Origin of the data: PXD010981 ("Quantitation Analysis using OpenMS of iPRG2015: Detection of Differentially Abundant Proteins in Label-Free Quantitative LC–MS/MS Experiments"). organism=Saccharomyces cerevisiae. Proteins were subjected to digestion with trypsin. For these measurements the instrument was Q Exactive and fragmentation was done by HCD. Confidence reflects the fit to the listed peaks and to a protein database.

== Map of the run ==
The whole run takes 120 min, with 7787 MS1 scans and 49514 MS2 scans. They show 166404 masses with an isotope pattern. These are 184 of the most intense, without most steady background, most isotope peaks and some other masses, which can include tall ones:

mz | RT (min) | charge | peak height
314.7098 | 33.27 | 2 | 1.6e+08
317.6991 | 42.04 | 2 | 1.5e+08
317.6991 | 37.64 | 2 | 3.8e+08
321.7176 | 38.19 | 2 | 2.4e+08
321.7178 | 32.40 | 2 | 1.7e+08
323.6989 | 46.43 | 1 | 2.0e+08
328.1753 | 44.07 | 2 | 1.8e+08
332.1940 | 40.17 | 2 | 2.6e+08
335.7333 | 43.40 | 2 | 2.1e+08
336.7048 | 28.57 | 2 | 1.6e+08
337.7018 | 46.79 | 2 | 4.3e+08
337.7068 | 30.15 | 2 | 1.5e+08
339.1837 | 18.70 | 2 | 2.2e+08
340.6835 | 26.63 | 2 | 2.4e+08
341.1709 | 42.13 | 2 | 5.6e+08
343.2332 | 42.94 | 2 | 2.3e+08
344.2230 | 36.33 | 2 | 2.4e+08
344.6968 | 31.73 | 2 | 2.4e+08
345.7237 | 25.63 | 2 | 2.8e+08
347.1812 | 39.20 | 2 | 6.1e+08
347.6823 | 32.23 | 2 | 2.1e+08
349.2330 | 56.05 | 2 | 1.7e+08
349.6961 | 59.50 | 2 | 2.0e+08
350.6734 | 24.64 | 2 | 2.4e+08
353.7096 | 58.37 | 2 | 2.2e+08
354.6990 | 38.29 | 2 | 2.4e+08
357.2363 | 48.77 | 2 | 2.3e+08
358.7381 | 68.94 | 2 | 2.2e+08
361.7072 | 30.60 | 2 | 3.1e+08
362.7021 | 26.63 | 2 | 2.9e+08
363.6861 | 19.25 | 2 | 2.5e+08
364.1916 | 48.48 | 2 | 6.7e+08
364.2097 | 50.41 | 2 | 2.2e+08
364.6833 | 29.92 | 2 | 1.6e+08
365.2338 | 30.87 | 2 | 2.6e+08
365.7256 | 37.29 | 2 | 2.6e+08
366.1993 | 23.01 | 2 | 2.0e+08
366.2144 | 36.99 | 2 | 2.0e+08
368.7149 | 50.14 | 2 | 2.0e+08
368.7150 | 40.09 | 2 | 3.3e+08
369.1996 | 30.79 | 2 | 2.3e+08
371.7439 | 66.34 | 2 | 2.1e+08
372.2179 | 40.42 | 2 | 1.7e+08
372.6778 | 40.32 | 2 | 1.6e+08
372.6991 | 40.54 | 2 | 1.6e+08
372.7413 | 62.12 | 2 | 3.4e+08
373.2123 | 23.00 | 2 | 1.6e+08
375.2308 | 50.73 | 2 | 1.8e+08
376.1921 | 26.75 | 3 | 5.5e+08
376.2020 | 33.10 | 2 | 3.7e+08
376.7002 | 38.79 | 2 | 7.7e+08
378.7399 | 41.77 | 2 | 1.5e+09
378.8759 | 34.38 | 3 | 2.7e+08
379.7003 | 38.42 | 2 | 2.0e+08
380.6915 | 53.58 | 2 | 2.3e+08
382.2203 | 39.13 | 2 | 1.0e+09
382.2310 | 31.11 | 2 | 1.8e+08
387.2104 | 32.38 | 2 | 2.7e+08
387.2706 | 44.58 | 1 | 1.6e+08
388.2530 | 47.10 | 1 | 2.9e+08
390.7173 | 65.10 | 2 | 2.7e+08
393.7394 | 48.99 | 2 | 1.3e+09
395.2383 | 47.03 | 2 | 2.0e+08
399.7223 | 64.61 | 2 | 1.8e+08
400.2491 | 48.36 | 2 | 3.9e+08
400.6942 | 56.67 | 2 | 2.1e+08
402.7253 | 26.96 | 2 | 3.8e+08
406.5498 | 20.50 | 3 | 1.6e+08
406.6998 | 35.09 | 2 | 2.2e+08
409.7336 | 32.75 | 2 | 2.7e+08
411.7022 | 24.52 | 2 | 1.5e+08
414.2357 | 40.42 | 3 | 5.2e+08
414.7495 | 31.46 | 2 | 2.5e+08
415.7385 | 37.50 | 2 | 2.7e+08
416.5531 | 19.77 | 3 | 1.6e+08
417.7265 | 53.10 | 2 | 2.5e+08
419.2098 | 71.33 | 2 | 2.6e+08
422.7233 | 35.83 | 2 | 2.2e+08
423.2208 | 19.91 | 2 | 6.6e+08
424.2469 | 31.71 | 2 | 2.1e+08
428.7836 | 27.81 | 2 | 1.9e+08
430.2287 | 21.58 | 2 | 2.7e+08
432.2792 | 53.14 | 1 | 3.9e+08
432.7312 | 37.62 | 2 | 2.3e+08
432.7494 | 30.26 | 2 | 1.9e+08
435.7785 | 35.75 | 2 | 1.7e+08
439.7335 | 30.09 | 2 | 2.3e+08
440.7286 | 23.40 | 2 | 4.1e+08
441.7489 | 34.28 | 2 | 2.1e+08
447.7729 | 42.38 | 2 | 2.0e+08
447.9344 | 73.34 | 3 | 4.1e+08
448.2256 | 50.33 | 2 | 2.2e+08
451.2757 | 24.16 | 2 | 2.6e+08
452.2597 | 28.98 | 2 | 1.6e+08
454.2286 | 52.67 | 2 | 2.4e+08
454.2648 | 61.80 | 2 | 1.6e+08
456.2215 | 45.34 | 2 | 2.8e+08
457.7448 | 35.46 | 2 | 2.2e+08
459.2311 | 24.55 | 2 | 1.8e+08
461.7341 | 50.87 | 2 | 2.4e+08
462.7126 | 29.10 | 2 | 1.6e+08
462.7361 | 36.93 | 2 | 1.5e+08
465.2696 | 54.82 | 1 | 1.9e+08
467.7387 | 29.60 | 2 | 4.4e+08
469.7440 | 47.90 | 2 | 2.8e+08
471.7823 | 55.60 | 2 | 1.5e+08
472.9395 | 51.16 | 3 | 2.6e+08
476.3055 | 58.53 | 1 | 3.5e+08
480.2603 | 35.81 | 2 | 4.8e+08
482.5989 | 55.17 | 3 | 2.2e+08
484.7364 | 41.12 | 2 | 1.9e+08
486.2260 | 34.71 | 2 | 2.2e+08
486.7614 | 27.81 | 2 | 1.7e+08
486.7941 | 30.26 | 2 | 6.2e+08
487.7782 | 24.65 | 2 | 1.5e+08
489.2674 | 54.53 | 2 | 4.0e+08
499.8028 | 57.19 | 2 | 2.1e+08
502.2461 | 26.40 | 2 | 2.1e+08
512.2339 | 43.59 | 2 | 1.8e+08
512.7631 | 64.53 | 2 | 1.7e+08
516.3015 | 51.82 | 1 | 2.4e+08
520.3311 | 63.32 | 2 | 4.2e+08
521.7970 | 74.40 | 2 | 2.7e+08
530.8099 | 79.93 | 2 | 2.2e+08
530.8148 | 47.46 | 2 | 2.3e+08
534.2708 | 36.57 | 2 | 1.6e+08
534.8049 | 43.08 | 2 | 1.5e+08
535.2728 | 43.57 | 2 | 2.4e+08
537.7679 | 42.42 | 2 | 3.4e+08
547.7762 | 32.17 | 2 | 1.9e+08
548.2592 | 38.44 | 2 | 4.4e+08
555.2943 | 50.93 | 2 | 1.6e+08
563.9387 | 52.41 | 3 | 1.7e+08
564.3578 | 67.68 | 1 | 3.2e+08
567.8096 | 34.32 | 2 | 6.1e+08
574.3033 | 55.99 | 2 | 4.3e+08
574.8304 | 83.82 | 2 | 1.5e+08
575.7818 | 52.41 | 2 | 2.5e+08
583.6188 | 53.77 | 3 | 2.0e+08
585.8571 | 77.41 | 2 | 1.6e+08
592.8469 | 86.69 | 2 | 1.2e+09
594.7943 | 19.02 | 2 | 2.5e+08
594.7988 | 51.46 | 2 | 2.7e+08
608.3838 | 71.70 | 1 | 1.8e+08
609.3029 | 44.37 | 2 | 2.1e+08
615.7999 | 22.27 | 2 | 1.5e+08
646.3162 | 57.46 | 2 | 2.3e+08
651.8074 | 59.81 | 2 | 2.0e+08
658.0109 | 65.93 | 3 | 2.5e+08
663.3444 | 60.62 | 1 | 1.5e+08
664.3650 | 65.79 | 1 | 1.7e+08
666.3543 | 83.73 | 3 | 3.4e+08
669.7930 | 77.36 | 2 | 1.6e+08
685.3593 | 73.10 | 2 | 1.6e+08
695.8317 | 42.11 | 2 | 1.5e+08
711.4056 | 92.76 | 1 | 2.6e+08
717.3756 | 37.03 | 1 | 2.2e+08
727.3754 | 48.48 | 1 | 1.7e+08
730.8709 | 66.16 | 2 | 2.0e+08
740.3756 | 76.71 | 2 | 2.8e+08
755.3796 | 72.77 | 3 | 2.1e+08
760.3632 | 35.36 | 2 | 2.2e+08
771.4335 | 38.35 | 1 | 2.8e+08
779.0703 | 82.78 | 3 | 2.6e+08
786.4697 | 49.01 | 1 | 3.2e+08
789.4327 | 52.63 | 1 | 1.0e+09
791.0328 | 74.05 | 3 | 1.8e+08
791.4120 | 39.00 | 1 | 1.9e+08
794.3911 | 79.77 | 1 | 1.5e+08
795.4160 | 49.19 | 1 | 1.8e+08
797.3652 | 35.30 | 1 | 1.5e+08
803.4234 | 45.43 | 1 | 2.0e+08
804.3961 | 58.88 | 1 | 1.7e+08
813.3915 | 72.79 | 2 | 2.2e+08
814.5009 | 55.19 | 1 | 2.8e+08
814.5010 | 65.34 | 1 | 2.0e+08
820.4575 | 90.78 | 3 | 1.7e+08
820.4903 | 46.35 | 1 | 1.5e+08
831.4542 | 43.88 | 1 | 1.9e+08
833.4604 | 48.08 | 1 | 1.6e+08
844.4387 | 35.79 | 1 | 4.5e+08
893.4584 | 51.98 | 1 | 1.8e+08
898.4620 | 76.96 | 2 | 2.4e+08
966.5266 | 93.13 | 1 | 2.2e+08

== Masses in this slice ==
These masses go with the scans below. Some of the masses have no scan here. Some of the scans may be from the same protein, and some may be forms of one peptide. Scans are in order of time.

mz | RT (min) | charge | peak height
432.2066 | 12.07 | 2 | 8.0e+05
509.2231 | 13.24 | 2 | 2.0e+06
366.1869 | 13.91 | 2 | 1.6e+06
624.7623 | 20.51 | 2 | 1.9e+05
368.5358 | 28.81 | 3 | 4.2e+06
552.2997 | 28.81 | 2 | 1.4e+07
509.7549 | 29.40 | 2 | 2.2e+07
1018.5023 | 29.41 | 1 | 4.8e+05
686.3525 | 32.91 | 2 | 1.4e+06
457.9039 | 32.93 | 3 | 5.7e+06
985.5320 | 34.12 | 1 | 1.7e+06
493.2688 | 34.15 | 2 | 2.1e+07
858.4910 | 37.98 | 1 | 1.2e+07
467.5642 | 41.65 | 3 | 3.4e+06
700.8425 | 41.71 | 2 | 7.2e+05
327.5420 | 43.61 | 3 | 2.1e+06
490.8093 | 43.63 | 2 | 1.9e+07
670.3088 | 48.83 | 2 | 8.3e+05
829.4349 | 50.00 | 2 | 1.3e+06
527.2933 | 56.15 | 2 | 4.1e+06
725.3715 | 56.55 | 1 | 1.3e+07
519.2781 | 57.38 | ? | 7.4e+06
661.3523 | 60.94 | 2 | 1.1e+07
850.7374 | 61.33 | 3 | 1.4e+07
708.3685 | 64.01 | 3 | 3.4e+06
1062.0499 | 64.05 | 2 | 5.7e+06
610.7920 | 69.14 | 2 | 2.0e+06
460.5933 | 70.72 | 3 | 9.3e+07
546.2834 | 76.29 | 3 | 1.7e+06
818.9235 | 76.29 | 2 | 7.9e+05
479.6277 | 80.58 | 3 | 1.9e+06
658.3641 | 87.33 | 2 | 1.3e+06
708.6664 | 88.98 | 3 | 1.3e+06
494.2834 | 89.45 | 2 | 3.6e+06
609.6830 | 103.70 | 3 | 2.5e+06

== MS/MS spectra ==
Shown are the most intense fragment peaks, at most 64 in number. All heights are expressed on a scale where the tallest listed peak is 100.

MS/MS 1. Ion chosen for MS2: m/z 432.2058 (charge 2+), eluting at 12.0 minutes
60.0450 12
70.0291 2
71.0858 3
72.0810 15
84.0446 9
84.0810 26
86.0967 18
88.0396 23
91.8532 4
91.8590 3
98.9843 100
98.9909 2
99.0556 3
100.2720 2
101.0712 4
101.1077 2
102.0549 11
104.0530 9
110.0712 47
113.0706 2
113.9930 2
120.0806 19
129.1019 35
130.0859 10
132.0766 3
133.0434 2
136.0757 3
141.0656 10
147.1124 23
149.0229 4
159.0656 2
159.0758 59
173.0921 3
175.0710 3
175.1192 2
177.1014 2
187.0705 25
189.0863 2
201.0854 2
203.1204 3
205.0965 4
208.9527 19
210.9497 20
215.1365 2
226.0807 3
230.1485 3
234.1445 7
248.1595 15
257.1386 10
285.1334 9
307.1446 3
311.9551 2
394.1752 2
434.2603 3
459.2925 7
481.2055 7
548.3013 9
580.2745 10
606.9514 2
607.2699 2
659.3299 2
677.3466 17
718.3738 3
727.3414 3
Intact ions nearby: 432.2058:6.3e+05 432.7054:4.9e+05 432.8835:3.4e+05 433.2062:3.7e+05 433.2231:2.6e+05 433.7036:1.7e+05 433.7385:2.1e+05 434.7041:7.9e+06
First choice: DAENSVTK
Assignment confidence: 98%
Source protein: Protein SCP160 (SCP160, P06105)
Annotation: 147.1124 is y1; 248.1595 is y2; 434.2603 is y4; 548.3013 is y5; 677.3466 is y6; 187.0705 is b2; 129.1019 is y1-H2O; 130.0859 is y1-NH3; 230.1485 is y2-H2O; 659.3299 is y6-H2O; 88.0396 is a1; 159.0758 is a2; 60.0450 is Imm-S; 72.0810 is Imm-V; 84.0446 is Imm-E-H2O; 84.0810 is Imm-K-NH3; 101.1077 is Imm-K; 102.0549 is Imm-E

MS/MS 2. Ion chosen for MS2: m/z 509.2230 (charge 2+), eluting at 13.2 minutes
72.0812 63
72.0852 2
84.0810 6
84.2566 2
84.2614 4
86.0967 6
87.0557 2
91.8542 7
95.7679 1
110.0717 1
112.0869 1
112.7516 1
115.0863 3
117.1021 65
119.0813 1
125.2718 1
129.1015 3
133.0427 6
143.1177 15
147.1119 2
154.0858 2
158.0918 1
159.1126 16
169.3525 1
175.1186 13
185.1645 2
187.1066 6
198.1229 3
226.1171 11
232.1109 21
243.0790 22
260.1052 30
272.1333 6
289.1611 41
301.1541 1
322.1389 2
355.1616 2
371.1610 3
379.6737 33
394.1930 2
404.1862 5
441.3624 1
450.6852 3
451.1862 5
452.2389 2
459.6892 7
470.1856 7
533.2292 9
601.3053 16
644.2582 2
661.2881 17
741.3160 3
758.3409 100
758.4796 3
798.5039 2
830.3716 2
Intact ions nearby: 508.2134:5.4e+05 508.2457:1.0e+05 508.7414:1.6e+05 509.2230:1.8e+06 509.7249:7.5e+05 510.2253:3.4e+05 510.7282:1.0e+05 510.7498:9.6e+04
First choice: VC(cam)PQEDNR
Assignment confidence: 99%
Source protein: Fumarate reductase 1 (FRD1, P32614)
Annotation: 175.1186 is y1; 289.1611 is y2; 404.1862 is y3; 533.2292 is y4; 661.2881 is y5; 758.3409 is y6; 379.6737 is y6^2; 459.6892 is y7^2; 260.1052 is b2; 158.0918 is y1-NH3; 272.1333 is y2-NH3; 644.2582 is y5-NH3; 322.1389 is y5-H2O^2; 741.3160 is y6-NH3; 371.1610 is y6-NH3^2; 450.6852 is y7-H2O^2; 232.1109 is a2; 198.1229 is PQ-CO internal; 226.1171 is PQ internal; 355.1616 is PQE internal; 470.1856 is PQED internal; 72.0812 is Imm-V; 87.0557 is Imm-N; 112.0869 is Imm-R-NH3; 133.0427 is Imm-C(cam)

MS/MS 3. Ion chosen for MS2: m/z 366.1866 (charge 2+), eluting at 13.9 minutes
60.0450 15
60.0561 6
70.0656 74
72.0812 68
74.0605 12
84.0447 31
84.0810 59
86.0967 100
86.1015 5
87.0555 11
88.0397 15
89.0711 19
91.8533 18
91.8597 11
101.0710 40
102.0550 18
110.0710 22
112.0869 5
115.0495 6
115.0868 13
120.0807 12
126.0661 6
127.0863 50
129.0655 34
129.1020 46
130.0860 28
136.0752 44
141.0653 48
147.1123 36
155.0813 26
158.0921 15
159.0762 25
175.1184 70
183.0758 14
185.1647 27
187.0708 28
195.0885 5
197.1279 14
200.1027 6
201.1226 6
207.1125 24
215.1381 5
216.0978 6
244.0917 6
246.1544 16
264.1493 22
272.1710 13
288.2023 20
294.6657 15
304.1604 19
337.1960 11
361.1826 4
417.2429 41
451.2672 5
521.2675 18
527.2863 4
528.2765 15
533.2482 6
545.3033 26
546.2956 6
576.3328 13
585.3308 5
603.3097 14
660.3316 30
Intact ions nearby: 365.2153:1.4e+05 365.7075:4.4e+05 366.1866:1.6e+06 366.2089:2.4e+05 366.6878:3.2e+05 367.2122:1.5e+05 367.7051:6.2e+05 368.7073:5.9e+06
First choice: AGGEEIR
Assignment confidence: 99%
Source protein: Protein SCP160 (SCP160, P06105)
Annotation: 175.1184 is y1; 288.2023 is y2; 417.2429 is y3; 546.2956 is y4; 603.3097 is y5; 660.3316 is y6; 129.0655 is b2; 528.2765 is y4-H2O; 101.0710 is a2; 158.0921 is a3; 244.0917 is GGE internal; 84.0447 is Imm-E-H2O; 86.0967 is Imm-L/I; 102.0550 is Imm-E; 112.0869 is Imm-R-NH3

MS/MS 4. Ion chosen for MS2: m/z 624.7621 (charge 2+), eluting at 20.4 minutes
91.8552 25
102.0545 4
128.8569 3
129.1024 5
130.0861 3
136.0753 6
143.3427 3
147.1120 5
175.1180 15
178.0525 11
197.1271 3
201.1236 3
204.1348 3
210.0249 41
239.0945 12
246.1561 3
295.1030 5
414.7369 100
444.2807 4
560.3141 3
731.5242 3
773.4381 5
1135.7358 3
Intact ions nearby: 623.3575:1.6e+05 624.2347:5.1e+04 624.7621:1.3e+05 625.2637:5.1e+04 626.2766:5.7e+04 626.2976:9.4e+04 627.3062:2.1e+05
First choice: no peptide assigned

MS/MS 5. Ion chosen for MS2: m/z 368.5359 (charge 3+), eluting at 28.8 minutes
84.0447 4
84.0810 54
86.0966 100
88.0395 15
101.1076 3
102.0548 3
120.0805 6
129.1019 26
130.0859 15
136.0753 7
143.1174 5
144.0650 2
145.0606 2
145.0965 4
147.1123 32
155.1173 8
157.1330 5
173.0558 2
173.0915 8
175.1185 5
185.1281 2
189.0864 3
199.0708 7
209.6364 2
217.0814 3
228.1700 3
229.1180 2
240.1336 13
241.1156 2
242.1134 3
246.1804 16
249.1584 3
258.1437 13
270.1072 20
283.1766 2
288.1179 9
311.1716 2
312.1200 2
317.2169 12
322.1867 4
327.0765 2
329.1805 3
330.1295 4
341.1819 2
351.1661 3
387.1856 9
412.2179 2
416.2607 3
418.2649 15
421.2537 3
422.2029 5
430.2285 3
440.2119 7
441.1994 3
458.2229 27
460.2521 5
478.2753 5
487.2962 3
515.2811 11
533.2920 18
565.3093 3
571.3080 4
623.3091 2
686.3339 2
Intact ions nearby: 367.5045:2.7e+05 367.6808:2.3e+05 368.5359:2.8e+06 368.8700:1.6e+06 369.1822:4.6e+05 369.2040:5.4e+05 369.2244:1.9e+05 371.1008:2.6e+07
First choice: KEEALDTAVK
Assignment confidence: 99%
Source protein: Protein SCP160 (SCP160, P06105)
Annotation: 147.1123 is y1; 246.1804 is y2; 317.2169 is y3; 418.2649 is y4; 209.6364 is y4^2; 533.2920 is y5; 258.1437 is b2; 387.1856 is b3; 458.2229 is b4; 571.3080 is b5; 686.3339 is b6; 129.1019 is y1-H2O; 130.0859 is y1-NH3; 228.1700 is y2-H2O; 515.2811 is y5-H2O; 240.1336 is b2-H2O; 241.1156 is b2-NH3; 440.2119 is b4-H2O; 441.1994 is b4-NH3; 101.1076 is a1; 430.2285 is a4; 145.0965 is TA-CO internal; 157.1330 is AL-CO internal; 173.0915 is TA internal; 185.1281 is AL internal; 189.0864 is DT-CO internal; 199.0708 is DT-H2O internal; 217.0814 is DT internal; 229.1180 is LD internal; 270.1072 is DTA-H2O internal; 288.1179 is DTA internal; 312.1200 is EEA-H2O internal; 330.1295 is EEA internal; 84.0447 is Imm-E-H2O; 84.0810 is Imm-K-NH3; 86.0966 is Imm-L/I; 88.0395 is Imm-D; 102.0548 is Imm-E

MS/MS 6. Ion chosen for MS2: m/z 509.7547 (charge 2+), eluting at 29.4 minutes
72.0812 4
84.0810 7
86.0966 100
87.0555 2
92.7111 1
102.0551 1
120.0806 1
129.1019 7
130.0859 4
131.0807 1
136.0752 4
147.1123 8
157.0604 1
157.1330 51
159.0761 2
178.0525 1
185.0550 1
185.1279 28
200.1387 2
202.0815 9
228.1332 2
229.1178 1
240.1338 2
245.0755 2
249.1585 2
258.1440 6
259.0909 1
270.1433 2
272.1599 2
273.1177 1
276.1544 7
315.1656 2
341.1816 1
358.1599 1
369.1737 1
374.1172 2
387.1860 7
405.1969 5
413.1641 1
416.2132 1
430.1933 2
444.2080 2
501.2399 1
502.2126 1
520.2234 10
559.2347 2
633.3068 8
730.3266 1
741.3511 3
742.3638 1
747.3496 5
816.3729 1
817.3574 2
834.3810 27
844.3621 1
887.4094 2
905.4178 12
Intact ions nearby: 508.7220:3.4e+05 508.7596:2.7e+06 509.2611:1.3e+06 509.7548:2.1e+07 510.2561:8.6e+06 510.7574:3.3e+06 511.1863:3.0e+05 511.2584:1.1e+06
First choice: LASNLDEEK
Assignment confidence: 99%
Source protein: Protein SCP160 (SCP160, P06105)
Annotation: 147.1123 is y1; 276.1544 is y2; 405.1969 is y3; 520.2234 is y4; 633.3068 is y5; 747.3496 is y6; 834.3810 is y7; 905.4178 is y8; 185.1279 is b2; 272.1599 is b3; 129.1019 is y1-H2O; 130.0859 is y1-NH3; 258.1440 is y2-H2O; 387.1860 is y3-H2O; 502.2126 is y4-H2O; 730.3266 is y6-NH3; 816.3729 is y7-H2O; 817.3574 is y7-NH3; 887.4094 is y8-H2O; 444.2080 is y8-H2O^2; 369.1737 is b4-NH3; 157.1330 is a2; 501.2399 is prec-NH3^2; 131.0807 is AS-CO internal; 159.0761 is AS internal; 200.1387 is NL-CO internal; 202.0815 is SN internal; 228.1332 is NL internal; 229.1178 is LD internal; 245.0755 is DE internal; 259.0909 is EE internal; 273.1177 is ASN internal; 315.1656 is SNL internal; 358.1599 is LDE internal; 374.1172 is DEE internal; 430.1933 is SNLD internal; 84.0810 is Imm-K-NH3; 86.0966 is Imm-L/I; 87.0555 is Imm-N; 102.0551 is Imm-E

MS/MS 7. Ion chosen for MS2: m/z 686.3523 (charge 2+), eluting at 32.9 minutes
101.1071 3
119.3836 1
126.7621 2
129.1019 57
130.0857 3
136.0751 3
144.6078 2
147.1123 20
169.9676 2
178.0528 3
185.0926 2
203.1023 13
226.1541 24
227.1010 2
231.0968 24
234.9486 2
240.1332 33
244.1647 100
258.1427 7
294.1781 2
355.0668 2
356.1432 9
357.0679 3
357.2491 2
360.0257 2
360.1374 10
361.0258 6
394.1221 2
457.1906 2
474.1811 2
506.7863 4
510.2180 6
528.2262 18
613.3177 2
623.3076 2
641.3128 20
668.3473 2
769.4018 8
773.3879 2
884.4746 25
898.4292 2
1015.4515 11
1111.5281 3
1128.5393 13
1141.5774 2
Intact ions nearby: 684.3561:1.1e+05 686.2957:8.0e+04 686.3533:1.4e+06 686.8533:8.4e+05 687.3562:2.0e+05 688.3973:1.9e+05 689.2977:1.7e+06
First choice: TEEKPEETAIPK
Assignment confidence: 99%
Source protein: Mitochondrial distribution and morphology protein 38 (MDM38, Q08179)
Annotation: 147.1123 is y1; 244.1647 is y2; 357.2491 is y3; 884.4746 is y8; 506.7863 is y9^2; 231.0968 is b2; 360.1374 is b3; 1015.4515 is b9; 1128.5393 is b10; 129.1019 is y1-H2O; 130.0857 is y1-NH3; 226.1541 is y2-H2O; 769.4018 is y7-H2O; 203.1023 is a2; 227.1010 is PE internal; 240.1332 is EK-H2O internal; 258.1427 is EK internal; 356.1432 is PEE internal; 457.1906 is PEET internal; 528.2262 is PEETA internal; 641.3128 is PEETAI internal; 101.1071 is Imm-K

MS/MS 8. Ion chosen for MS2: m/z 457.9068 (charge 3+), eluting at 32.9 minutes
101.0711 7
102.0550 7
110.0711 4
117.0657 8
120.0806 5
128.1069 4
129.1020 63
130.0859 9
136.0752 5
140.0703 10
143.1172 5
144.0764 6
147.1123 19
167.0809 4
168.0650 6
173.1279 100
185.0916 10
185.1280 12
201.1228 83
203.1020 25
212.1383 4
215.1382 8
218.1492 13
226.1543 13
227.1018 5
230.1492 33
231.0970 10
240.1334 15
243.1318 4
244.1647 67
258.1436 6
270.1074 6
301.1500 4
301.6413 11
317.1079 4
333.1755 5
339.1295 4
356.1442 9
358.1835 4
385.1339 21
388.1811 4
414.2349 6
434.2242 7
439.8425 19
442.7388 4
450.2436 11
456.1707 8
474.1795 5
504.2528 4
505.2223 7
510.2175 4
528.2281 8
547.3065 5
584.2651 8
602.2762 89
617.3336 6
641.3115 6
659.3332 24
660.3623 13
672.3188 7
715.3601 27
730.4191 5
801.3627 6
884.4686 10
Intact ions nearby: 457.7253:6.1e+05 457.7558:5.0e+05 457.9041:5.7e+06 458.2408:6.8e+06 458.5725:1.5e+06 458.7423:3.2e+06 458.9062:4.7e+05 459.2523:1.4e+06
Same neutral mass as scan 7, at another charge and at about the same time. Recurring here: scan 7's b2, y1, y2 and y8.
First choice: TEEKPEETAIPK
Assignment confidence: 90%
Source protein: Mitochondrial distribution and morphology protein 38 (MDM38, Q08179)
Annotation: 147.1123 is y1; 244.1647 is y2; 884.4686 is y8; 442.7388 is y8^2; 231.0970 is b2; 129.1020 is y1-H2O; 130.0859 is y1-NH3; 226.1543 is y2-H2O; 434.2242 is y8-NH3^2; 203.1020 is a2; 102.0550 is Imm-E

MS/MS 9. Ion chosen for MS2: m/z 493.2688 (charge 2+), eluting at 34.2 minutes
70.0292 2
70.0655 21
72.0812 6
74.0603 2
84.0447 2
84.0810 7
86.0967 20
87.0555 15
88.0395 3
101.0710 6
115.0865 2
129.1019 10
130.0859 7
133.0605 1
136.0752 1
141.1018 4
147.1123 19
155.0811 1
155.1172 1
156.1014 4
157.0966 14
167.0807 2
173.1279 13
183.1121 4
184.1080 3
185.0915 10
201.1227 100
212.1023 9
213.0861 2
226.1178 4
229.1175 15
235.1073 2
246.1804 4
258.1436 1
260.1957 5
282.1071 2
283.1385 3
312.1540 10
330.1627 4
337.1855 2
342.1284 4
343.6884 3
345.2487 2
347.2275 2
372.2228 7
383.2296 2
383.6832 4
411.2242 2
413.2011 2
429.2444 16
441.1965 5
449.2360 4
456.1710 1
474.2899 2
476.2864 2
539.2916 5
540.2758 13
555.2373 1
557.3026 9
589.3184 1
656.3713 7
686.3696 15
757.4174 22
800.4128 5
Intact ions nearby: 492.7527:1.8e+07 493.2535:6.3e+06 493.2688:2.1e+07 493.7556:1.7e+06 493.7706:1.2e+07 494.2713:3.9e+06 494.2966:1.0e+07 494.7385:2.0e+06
First choice: DITVQGPQK
Assignment confidence: 99%
Source protein: Protein SCP160 (SCP160, P06105)
Annotation: 147.1123 is y1; 372.2228 is y3; 429.2444 is y4; 656.3713 is y6; 757.4174 is y7; 229.1175 is b2; 330.1627 is b3; 129.1019 is y1-H2O; 130.0859 is y1-NH3; 258.1436 is y2-NH3; 312.1540 is b3-H2O; 411.2242 is b4-H2O; 88.0395 is a1; 201.1227 is a2; 155.0811 is GP internal; 226.1178 is PQ internal; 283.1385 is QGP internal; 70.0655 is Imm-P; 72.0812 is Imm-V; 74.0603 is Imm-T; 84.0447 is Imm-Q-NH3; 84.0810 is Imm-K-NH3; 86.0967 is Imm-L/I; 101.0710 is Imm-Q
Likely also present: SPNPDEVVK/2 at m/z 492.75, with 185.0915 is b2; 246.1804 is y2; 345.2487 is y3; 474.2899 is y4; 589.3184 is y5; 686.3696 is y6; 800.4128 is y7

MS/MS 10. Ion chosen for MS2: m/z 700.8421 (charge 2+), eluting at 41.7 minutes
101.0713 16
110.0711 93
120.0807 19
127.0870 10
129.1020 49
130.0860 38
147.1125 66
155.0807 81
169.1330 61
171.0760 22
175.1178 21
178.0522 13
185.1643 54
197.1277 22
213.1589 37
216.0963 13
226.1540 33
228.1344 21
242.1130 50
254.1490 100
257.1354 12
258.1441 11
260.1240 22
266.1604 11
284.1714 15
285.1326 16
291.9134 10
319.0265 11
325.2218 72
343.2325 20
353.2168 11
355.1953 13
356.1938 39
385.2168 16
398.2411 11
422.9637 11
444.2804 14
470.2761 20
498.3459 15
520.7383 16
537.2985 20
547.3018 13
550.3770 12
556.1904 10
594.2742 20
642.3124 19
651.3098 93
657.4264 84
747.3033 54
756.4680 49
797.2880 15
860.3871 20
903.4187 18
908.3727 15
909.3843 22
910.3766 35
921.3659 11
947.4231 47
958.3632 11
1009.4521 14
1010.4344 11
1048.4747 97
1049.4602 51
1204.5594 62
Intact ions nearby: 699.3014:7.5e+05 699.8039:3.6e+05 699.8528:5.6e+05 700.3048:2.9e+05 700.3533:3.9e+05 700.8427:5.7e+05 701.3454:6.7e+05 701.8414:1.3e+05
First choice: VPGVTSISC(cam)DTHK
Assignment confidence: 99%
Source protein: Sphingosine-1-phosphate lyase (DPL1, Q05567)
Annotation: 147.1125 is y1; 284.1714 is y2; 385.2168 is y3; 747.3033 is y6; 860.3871 is y7; 947.4231 is y8; 1048.4747 is y9; 1204.5594 is y11; 651.3098 is y12^2; 197.1277 is b2; 254.1490 is b3; 353.2168 is b4; 129.1020 is y1-H2O; 130.0860 is y1-NH3; 266.1604 is y2-H2O; 594.2742 is y11-NH3^2; 169.1330 is a2; 226.1540 is a3; 325.2218 is a4; 127.0870 is PG-CO internal; 155.0807 is PG internal; 258.1441 is GVT internal; 355.1953 is PGVT internal; 110.0711 is Imm-H

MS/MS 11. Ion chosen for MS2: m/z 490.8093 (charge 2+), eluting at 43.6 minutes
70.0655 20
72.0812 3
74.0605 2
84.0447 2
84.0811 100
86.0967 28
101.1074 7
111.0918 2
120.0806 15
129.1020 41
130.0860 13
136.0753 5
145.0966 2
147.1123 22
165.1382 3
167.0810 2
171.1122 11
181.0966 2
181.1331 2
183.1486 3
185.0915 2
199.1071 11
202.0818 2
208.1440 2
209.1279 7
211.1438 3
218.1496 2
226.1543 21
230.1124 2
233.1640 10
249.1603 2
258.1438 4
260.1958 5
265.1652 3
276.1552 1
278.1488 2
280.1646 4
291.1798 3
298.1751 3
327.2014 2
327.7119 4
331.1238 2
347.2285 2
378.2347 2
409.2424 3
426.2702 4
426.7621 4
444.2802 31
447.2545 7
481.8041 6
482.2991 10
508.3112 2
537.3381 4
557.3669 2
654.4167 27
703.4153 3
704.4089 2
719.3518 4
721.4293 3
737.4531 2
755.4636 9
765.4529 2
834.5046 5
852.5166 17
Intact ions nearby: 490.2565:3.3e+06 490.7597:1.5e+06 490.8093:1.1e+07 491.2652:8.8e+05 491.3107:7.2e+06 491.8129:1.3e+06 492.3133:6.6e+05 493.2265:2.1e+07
First choice: KPTPLPSLK
Assignment confidence: 99%
Source protein: Protein SCP160 (SCP160, P06105)
Annotation: 147.1123 is y1; 260.1958 is y2; 347.2285 is y3; 444.2802 is y4; 557.3669 is y5; 654.4167 is y6; 327.7119 is y6^2; 755.4636 is y7; 378.2347 is y7^2; 852.5166 is y8; 426.7621 is y8^2; 226.1543 is b2; 327.2014 is b3; 537.3381 is b5; 721.4293 is b7; 834.5046 is b8; 129.1020 is y1-H2O; 130.0860 is y1-NH3; 426.2702 is y4-H2O; 737.4531 is y7-H2O; 208.1440 is b2-H2O; 209.1279 is b2-NH3; 703.4153 is b7-H2O; 409.2424 is b8-NH3^2; 101.1074 is a1; 481.8041 is prec-H2O^2; 482.2991 is prec-NH3^2; 167.0810 is PS-H2O internal; 171.1122 is PT-CO internal; 181.0966 is PT-H2O internal; 183.1486 is PL-CO internal; 185.0915 is PS internal; 199.1071 is PT internal; 211.1438 is PL internal; 280.1646 is LPS-H2O internal; 298.1751 is LPS internal; 508.3112 is PLPSL internal; 70.0655 is Imm-P; 74.0605 is Imm-T; 84.0811 is Imm-K-NH3; 86.0967 is Imm-L/I

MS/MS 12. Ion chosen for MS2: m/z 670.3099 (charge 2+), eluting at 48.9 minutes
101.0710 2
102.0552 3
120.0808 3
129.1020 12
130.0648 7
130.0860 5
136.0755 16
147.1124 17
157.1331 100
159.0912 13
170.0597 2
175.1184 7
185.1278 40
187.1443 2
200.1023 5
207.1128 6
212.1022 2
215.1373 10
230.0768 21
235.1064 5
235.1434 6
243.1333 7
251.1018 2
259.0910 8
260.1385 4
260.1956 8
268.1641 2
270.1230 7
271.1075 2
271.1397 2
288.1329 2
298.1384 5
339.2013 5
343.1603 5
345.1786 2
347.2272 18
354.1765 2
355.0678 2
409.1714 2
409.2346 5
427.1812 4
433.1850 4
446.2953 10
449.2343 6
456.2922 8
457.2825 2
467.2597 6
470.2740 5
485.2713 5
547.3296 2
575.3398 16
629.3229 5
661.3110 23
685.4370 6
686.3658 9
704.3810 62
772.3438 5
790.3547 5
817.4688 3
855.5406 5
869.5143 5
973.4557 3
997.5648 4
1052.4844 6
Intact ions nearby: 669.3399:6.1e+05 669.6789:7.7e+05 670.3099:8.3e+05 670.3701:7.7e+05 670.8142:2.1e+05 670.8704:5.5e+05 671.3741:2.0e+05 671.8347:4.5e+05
First choice: WTYVEPDSQSK
Assignment confidence: 99%
Source protein: Polyamine transporter TPO5 (TPO5, P36029)
Annotation: 147.1124 is y1; 449.2343 is y4; 661.3110 is y6; 790.3547 is y7; 1052.4844 is y9; 288.1329 is b2; 129.1020 is y1-H2O; 130.0860 is y1-NH3; 345.1786 is y3-NH3; 772.3438 is y7-H2O; 270.1230 is b2-H2O; 433.1850 is b3-H2O; 260.1385 is a2; 101.0710 is Imm-Q; 102.0552 is Imm-E; 136.0755 is Imm-Y; 159.0912 is Imm-W

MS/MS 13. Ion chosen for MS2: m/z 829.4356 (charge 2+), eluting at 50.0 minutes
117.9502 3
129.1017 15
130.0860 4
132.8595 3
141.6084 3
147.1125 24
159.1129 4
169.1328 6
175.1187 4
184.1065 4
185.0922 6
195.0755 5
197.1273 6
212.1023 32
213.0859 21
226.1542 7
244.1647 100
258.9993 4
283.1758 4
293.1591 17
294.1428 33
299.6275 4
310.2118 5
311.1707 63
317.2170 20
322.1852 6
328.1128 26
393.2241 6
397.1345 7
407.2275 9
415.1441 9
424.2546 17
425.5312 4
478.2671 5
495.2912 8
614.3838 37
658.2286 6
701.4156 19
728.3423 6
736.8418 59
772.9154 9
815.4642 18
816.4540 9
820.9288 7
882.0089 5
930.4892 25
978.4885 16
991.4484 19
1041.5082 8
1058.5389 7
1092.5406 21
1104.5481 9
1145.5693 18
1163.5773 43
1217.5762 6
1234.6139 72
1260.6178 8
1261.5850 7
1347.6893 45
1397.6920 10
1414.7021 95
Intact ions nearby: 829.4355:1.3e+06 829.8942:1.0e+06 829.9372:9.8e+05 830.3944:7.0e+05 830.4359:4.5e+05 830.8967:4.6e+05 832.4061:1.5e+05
First choice: NPVLAANSTQFRDPK
Assignment confidence: 99%
Source protein: Invertase 2 (SUC2, P00724)
Annotation: 147.1125 is y1; 244.1647 is y2; 978.4885 is y8; 1092.5406 is y9; 1163.5773 is y10; 1234.6139 is y11; 1347.6893 is y12; 212.1023 is b2; 311.1707 is b3; 424.2546 is b4; 495.2912 is b5; 1414.7021 is b13; 129.1017 is y1-H2O; 130.0860 is y1-NH3; 226.1542 is y2-H2O; 1145.5693 is y10-H2O; 195.0755 is b2-NH3; 293.1591 is b3-H2O; 294.1428 is b3-NH3; 407.2275 is b4-NH3; 478.2671 is b5-NH3; 184.1065 is a2; 283.1758 is a3; 820.9288 is prec-NH3^2; 169.1328 is PV-CO internal; 185.0922 is DP-CO internal; 197.1273 is PV internal; 213.0859 is DP internal; 310.2118 is PVL internal

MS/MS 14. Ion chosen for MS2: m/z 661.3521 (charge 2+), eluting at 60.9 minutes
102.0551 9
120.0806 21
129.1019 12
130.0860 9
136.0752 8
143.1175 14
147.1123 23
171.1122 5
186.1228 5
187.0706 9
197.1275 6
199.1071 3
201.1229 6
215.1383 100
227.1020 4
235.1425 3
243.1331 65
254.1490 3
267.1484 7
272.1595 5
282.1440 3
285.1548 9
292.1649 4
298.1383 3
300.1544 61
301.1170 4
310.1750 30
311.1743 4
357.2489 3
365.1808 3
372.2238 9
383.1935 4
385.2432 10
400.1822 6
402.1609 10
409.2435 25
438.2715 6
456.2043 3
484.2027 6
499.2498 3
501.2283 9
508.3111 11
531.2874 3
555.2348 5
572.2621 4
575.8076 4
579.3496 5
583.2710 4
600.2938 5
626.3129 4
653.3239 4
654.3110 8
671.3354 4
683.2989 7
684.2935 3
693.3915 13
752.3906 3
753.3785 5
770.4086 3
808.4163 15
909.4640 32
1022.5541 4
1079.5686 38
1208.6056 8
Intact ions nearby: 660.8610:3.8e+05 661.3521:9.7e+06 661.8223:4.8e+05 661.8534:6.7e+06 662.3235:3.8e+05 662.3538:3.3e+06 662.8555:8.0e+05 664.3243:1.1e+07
First choice: IEGLTDNAVVYK
Assignment confidence: 99%
Source protein: ER-derived vesicles protein ERV29 (ERV29, P53337)
Annotation: 147.1123 is y1; 310.1750 is y2; 409.2435 is y3; 508.3111 is y4; 579.3496 is y5; 693.3915 is y6; 808.4163 is y7; 909.4640 is y8; 1022.5541 is y9; 1079.5686 is y10; 1208.6056 is y11; 243.1331 is b2; 300.1544 is b3; 129.1019 is y1-H2O; 130.0860 is y1-NH3; 292.1649 is y2-H2O; 531.2874 is y10-H2O^2; 282.1440 is b3-H2O; 215.1383 is a2; 272.1595 is a3; 143.1175 is GL-CO internal; 171.1122 is GL internal; 187.0706 is EG internal; 285.1548 is NAV internal; 400.1822 is DNAV internal; 402.1609 is TDNA internal; 102.0551 is Imm-E; 136.0752 is Imm-Y

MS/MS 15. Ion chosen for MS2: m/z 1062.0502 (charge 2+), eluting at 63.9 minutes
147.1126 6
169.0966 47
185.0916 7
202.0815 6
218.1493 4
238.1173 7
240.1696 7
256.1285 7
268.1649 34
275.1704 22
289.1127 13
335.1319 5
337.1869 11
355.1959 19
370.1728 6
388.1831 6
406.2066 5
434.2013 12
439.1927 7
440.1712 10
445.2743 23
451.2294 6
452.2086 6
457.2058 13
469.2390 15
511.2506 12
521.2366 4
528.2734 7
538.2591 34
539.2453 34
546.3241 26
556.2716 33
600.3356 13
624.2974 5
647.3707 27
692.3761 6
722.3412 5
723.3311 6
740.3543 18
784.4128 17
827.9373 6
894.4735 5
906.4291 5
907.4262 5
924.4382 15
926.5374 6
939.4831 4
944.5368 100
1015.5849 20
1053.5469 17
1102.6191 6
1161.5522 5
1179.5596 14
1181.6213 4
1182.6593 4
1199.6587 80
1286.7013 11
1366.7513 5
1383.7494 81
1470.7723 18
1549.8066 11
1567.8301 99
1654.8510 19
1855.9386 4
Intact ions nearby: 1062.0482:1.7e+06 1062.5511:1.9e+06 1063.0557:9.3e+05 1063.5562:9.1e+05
First choice: PAVSNSPSPSPSAPSLTTGLGAK
Assignment confidence: 99%
Source protein: Protein SCP160 (SCP160, P06105)
Annotation: 147.1126 is y1; 218.1493 is y2; 275.1704 is y3; 445.2743 is y5; 546.3241 is y6; 647.3707 is y7; 944.5368 is y10; 1015.5849 is y11; 1102.6191 is y12; 1199.6587 is y13; 600.3356 is y13^2; 1286.7013 is y14; 1383.7494 is y15; 692.3761 is y15^2; 1470.7723 is y16; 1567.8301 is y17; 784.4128 is y17^2; 1654.8510 is y18; 827.9373 is y18^2; 1855.9386 is y20; 169.0966 is b2; 268.1649 is b3; 355.1959 is b4; 469.2390 is b5; 556.2716 is b6; 740.3543 is b8; 924.4382 is b10; 1179.5596 is b13; 926.5374 is y10-H2O; 1549.8066 is y17-H2O; 337.1869 is b4-H2O; 451.2294 is b5-H2O; 452.2086 is b5-NH3; 538.2591 is b6-H2O; 539.2453 is b6-NH3; 722.3412 is b8-H2O; 723.3311 is b8-NH3; 906.4291 is b10-H2O; 1161.5522 is b13-H2O; 240.1696 is a3; 528.2734 is a6; 1053.5469 is prec-NH3^2; 185.0916 is SP internal; 202.0815 is SN internal; 238.1173 is PSA-H2O internal; 256.1285 is PSA internal; 289.1127 is SNS internal; 388.1831 is VSNS internal

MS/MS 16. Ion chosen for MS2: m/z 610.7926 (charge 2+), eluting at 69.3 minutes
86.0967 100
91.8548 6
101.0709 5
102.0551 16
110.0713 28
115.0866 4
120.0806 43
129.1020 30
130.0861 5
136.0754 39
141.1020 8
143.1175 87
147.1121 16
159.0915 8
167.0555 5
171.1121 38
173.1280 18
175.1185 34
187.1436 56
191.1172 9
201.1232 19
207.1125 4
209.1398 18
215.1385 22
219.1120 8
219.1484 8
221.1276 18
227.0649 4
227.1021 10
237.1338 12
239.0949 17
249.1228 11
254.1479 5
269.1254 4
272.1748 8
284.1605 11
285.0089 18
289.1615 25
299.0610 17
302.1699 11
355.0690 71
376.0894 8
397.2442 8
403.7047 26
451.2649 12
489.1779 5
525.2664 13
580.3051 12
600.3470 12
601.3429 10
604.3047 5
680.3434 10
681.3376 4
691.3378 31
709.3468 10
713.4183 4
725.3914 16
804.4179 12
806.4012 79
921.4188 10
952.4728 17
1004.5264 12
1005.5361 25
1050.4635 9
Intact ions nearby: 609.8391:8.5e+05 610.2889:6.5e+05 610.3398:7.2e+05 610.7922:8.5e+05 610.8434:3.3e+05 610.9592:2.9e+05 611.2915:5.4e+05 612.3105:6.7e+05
First choice: GLEDPEEYLR
Assignment confidence: 99%
Source protein: Invertase 2 (SUC2, P00724)
Annotation: 175.1185 is y1; 451.2649 is y3; 580.3051 is y4; 709.3468 is y5; 806.4012 is y6; 403.7047 is y6^2; 921.4188 is y7; 1050.4635 is y8; 171.1121 is b2; 691.3378 is y5-H2O; 143.1175 is a2; 86.0967 is Imm-L/I; 102.0551 is Imm-E; 136.0754 is Imm-Y

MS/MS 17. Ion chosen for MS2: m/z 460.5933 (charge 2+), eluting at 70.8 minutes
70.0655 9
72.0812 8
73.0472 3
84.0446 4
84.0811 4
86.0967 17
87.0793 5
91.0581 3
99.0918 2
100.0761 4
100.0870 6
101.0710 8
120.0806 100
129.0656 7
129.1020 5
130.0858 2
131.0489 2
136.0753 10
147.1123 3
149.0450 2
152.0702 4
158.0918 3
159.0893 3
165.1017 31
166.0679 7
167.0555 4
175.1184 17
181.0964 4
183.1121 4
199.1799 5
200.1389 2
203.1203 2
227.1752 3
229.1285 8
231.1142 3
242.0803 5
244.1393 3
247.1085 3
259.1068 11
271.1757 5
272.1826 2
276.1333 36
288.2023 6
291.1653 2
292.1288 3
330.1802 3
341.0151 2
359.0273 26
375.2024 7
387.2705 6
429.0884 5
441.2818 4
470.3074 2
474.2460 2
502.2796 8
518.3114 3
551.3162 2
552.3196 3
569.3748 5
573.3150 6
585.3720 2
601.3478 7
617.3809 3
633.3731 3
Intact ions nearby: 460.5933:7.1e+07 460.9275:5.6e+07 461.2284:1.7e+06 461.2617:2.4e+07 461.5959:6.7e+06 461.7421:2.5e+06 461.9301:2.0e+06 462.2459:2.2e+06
First choice: no reliable match

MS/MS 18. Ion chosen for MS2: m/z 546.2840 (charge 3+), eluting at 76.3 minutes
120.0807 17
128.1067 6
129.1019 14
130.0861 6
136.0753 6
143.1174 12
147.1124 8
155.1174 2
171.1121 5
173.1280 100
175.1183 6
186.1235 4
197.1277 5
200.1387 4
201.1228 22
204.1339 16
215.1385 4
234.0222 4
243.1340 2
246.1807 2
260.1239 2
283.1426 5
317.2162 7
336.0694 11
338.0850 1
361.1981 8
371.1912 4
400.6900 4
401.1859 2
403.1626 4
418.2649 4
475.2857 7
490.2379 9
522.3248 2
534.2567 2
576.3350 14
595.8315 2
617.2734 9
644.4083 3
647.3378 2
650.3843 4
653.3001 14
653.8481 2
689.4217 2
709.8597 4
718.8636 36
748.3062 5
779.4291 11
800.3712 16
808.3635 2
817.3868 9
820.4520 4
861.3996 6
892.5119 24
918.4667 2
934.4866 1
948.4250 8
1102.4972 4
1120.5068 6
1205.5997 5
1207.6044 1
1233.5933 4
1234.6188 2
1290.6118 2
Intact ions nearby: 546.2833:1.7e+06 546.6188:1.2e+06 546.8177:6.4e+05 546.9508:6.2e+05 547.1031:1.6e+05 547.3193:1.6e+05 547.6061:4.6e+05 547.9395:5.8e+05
First choice: TVMDRVDMITGTLGK
Assignment confidence: 99%
Source protein: 5-aminolevulinate synthase, mitochondrial (HEM1, P09950)
Annotation: 147.1124 is y1; 204.1339 is y2; 317.2162 is y3; 418.2649 is y4; 475.2857 is y5; 576.3350 is y6; 689.4217 is y7; 820.4520 is y8; 595.8315 is y11^2; 718.8636 is y13^2; 201.1228 is b2; 817.3868 is b7; 948.4250 is b8; 129.1019 is y1-H2O; 130.0861 is y1-NH3; 186.1235 is y2-H2O; 709.8597 is y13-H2O^2; 173.1280 is a2; 143.1174 is LG-CO internal; 171.1121 is LG internal; 197.1277 is IT-H2O internal; 215.1385 is IT internal; 260.1239 is TGT internal
Likely also present: SILEQYLVK/2 at m/z 546.82, with 246.1807 is y2; 522.3248 is y4; 650.3843 is y5; 779.4291 is y6; 892.5119 is y7

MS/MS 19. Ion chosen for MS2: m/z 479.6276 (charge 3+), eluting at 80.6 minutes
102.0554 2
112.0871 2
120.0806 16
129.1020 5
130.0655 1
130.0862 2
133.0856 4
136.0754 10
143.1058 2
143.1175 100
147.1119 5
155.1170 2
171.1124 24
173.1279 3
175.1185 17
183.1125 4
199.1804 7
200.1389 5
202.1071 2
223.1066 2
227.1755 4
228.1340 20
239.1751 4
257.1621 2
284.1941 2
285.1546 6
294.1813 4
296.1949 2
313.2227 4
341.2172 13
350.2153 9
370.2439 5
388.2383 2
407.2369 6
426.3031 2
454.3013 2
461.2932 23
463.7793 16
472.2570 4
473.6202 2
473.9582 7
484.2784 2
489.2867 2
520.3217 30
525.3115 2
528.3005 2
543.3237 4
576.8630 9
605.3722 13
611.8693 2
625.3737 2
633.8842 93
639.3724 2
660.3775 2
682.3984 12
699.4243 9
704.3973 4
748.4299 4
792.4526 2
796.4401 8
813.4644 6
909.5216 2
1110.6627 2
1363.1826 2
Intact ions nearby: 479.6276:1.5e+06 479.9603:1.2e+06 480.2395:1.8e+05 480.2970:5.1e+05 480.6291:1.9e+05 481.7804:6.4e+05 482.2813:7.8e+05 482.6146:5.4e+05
First choice: GLGGILLNPITGRR
Assignment confidence: 99%
Source protein: Fumarate reductase 1 (FRD1, P32614)
Annotation: 175.1185 is y1; 388.2383 is y3; 489.2867 is y4; 699.4243 is y6; 350.2153 is y6^2; 813.4644 is y7; 407.2369 is y7^2; 463.7793 is y8^2; 520.3217 is y9^2; 576.8630 is y10^2; 605.3722 is y11^2; 633.8842 is y12^2; 171.1124 is b2; 228.1340 is b3; 285.1546 is b4; 472.2570 is y4-NH3; 682.3984 is y6-NH3; 796.4401 is y7-NH3; 909.5216 is y8-NH3; 625.3737 is y12-NH3^2; 143.1175 is a2; 200.1389 is a3; 257.1621 is a4; 473.6202 is prec-H2O^3; 199.1804 is IL-CO internal; 227.1755 is IL internal; 284.1941 is GIL internal; 341.2172 is LLN internal; 454.3013 is ILLN internal; 525.3115 is PITGR internal; 112.0871 is Imm-R-NH3

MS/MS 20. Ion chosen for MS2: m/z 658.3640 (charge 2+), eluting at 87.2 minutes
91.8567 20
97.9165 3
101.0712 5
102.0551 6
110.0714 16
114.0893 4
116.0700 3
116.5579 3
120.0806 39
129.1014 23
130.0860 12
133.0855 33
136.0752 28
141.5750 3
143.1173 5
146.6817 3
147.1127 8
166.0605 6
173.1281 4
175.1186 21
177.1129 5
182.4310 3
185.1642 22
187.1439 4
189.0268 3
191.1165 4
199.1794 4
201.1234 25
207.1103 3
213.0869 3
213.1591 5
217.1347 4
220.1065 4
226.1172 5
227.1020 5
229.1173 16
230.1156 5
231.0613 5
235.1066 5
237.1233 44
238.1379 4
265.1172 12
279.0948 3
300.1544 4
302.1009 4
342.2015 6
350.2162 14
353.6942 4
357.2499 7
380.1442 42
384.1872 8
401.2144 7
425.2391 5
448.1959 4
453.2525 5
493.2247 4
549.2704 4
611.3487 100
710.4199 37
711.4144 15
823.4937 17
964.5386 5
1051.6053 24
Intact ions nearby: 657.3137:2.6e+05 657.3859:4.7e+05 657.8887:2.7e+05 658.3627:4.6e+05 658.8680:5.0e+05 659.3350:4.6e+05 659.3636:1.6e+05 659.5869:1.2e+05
First choice: TYDLLVPLPER
Assignment confidence: 99%
Source protein: Kinesin-related protein SMY1 (SMY1, P32364)
Annotation: 175.1186 is y1; 401.2144 is y3; 611.3487 is y5; 710.4199 is y6; 823.4937 is y7; 1051.6053 is y9; 265.1172 is b2; 380.1442 is b3; 493.2247 is b4; 384.1872 is y3-NH3; 237.1233 is a2; 185.1642 is LV-CO internal; 201.1234 is DL-CO internal; 213.1591 is LV internal; 227.1020 is PE internal; 229.1173 is DL internal; 279.0948 is YD internal; 342.2015 is DLL internal; 102.0551 is Imm-E; 136.0752 is Imm-Y

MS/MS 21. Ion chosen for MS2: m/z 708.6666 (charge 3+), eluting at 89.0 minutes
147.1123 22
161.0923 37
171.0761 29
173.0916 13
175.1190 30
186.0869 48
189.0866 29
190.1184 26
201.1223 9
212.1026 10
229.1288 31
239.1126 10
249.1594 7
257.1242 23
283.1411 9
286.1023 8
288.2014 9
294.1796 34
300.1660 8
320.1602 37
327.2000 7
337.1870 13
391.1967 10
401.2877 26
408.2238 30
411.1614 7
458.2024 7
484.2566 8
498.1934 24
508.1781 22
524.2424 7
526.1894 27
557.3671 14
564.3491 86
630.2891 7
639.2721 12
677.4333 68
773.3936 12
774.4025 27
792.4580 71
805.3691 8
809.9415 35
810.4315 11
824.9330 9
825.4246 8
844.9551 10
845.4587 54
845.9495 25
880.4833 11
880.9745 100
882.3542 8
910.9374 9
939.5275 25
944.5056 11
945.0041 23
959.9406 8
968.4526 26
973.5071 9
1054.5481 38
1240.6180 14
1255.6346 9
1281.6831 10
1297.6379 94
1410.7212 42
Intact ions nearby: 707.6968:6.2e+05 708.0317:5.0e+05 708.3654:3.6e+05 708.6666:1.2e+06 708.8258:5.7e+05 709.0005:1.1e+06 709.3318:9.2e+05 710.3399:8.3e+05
First choice: unknown

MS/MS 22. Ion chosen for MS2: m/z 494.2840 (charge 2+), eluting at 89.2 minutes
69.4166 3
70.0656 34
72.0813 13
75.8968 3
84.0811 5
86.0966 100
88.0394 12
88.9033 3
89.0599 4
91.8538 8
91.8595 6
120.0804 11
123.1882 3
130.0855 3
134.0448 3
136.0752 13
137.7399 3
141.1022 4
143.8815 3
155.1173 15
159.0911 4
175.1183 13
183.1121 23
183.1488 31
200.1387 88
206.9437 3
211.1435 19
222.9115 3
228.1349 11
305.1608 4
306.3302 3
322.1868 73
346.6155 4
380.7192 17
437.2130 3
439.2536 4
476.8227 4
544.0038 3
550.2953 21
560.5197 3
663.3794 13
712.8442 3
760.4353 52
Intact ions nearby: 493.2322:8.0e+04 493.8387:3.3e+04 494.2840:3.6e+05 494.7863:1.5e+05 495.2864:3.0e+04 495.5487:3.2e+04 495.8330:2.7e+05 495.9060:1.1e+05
First choice: NLPLLDFR
Assignment confidence: 99%
Source protein: Sphingosine-1-phosphate lyase (DPL1, Q05567)
Annotation: 175.1183 is y1; 322.1868 is y2; 437.2130 is y3; 550.2953 is y4; 663.3794 is y5; 760.4353 is y6; 380.7192 is y6^2; 228.1349 is b2; 305.1608 is y2-NH3; 200.1387 is a2; 183.1488 is LP-CO internal; 211.1435 is LP internal; 439.2536 is PLLD internal; 70.0656 is Imm-P; 86.0966 is Imm-L/I; 88.0394 is Imm-D; 120.0804 is Imm-F

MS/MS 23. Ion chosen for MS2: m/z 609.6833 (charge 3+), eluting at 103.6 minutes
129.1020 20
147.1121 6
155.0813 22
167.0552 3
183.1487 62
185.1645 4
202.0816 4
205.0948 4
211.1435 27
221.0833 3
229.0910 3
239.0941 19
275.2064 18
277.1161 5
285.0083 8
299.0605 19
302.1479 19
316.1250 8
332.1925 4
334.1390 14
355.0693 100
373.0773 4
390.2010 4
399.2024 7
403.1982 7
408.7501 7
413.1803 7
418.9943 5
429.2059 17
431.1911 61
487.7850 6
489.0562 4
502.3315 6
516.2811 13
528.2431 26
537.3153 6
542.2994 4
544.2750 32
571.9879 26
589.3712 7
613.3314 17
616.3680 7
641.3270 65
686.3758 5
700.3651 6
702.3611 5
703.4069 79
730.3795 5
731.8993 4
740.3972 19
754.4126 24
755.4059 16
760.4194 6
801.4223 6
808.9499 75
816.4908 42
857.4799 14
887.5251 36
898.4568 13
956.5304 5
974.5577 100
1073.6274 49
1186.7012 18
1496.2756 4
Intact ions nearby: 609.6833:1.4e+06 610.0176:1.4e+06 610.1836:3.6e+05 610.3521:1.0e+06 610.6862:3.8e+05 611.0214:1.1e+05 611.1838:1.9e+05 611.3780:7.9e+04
First choice: LPPGFEIVSALSNNLKK
Assignment confidence: 99%
Source protein: Fumarate reductase 1 (FRD1, P32614)
Annotation: 147.1121 is y1; 275.2064 is y2; 502.3315 is y4; 616.3680 is y5; 703.4069 is y6; 816.4908 is y7; 408.7501 is y7^2; 887.5251 is y8; 974.5577 is y9; 487.7850 is y9^2; 1073.6274 is y10; 537.3153 is y10^2; 1186.7012 is y11; 760.4194 is y14^2; 808.9499 is y15^2; 857.4799 is y16^2; 571.9879 is y16^3; 211.1435 is b2; 641.3270 is b6; 754.4126 is b7; 129.1020 is y1-H2O; 686.3758 is y6-NH3; 183.1487 is a2; 613.3314 is a6; 155.0813 is PG internal; 202.0816 is SN internal; 205.0948 is GF internal; 229.0910 is NN internal; 277.1161 is FE internal; 302.1479 is PGF internal; 316.1250 is SNN internal; 334.1390 is GFE internal; 390.2010 is FEI internal; 399.2024 is PPGF internal; 429.2059 is LSNN internal; 431.1911 is PGFE internal; 528.2431 is PPGFE internal; 544.2750 is PGFEI internal

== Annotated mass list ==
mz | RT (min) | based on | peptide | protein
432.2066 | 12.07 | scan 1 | DAENSVTK | SCP160
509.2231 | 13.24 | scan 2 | VC(cam)PQEDNR | FRD1
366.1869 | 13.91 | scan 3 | AGGEEIR | SCP160
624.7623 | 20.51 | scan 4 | unassigned | -
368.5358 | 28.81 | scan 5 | KEEALDTAVK | SCP160
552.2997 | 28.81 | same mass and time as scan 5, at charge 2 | KEEALDTAVK | SCP160
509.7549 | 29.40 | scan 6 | LASNLDEEK | SCP160
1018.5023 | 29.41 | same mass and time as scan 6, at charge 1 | LASNLDEEK | SCP160
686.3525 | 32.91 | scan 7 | TEEKPEETAIPK | MDM38
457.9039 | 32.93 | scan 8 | TEEKPEETAIPK | MDM38
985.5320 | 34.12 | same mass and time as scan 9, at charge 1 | DITVQGPQK | SCP160
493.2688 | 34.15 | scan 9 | DITVQGPQK | SCP160
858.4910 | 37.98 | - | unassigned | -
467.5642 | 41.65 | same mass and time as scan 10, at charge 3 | VPGVTSISC(cam)DTHK | DPL1
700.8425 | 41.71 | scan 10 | VPGVTSISC(cam)DTHK | DPL1
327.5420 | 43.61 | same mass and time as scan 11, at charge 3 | KPTPLPSLK | SCP160
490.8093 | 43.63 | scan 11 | KPTPLPSLK | SCP160
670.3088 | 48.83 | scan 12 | WTYVEPDSQSK | TPO5
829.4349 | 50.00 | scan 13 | NPVLAANSTQFRDPK | SUC2
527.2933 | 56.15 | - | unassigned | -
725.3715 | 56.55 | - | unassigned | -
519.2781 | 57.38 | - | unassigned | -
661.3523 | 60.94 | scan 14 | IEGLTDNAVVYK | ERV29
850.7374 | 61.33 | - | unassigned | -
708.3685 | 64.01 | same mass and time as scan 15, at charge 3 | PAVSNSPSPSPSAPSLTTGLGAK | SCP160
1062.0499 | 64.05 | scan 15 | PAVSNSPSPSPSAPSLTTGLGAK | SCP160
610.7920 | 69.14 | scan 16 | GLEDPEEYLR | SUC2
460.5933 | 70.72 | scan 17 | unassigned | -
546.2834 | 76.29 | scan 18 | TVMDRVDMITGTLGK | HEM1
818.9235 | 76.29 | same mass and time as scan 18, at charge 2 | TVMDRVDMITGTLGK | HEM1
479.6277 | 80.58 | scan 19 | GLGGILLNPITGRR | FRD1
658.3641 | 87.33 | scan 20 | TYDLLVPLPER | SMY1
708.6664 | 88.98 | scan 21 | unassigned | -
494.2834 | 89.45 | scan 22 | NLPLLDFR | DPL1
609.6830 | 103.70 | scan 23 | LPPGFEIVSALSNNLKK | FRD1

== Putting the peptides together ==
- Scans 1, 3, 5, 6, 9, 11 and 15: 7 peptides of Protein SCP160 (SCP160, P06105). These scans cover residues 48-56, 80-102, 323-331, 891-897, 912-920, 935-942 and 1130-1139 of its 1222 residues.
- Scans 2, 19 and 23: 3 peptides of Fumarate reductase 1 (FRD1, P32614). These scans cover residues 130-146, 273-286 and 304-311 of its 470 residues.
- Scans 10 and 22: 2 peptides of Sphingosine-1-phosphate lyase (DPL1, Q05567). These scans cover residues 360-380 of its 589 residues.
- Scans 13 and 16: 2 peptides of Invertase 2 (SUC2, P00724). These scans cover residues 159-173 and 417-426 of its 532 residues.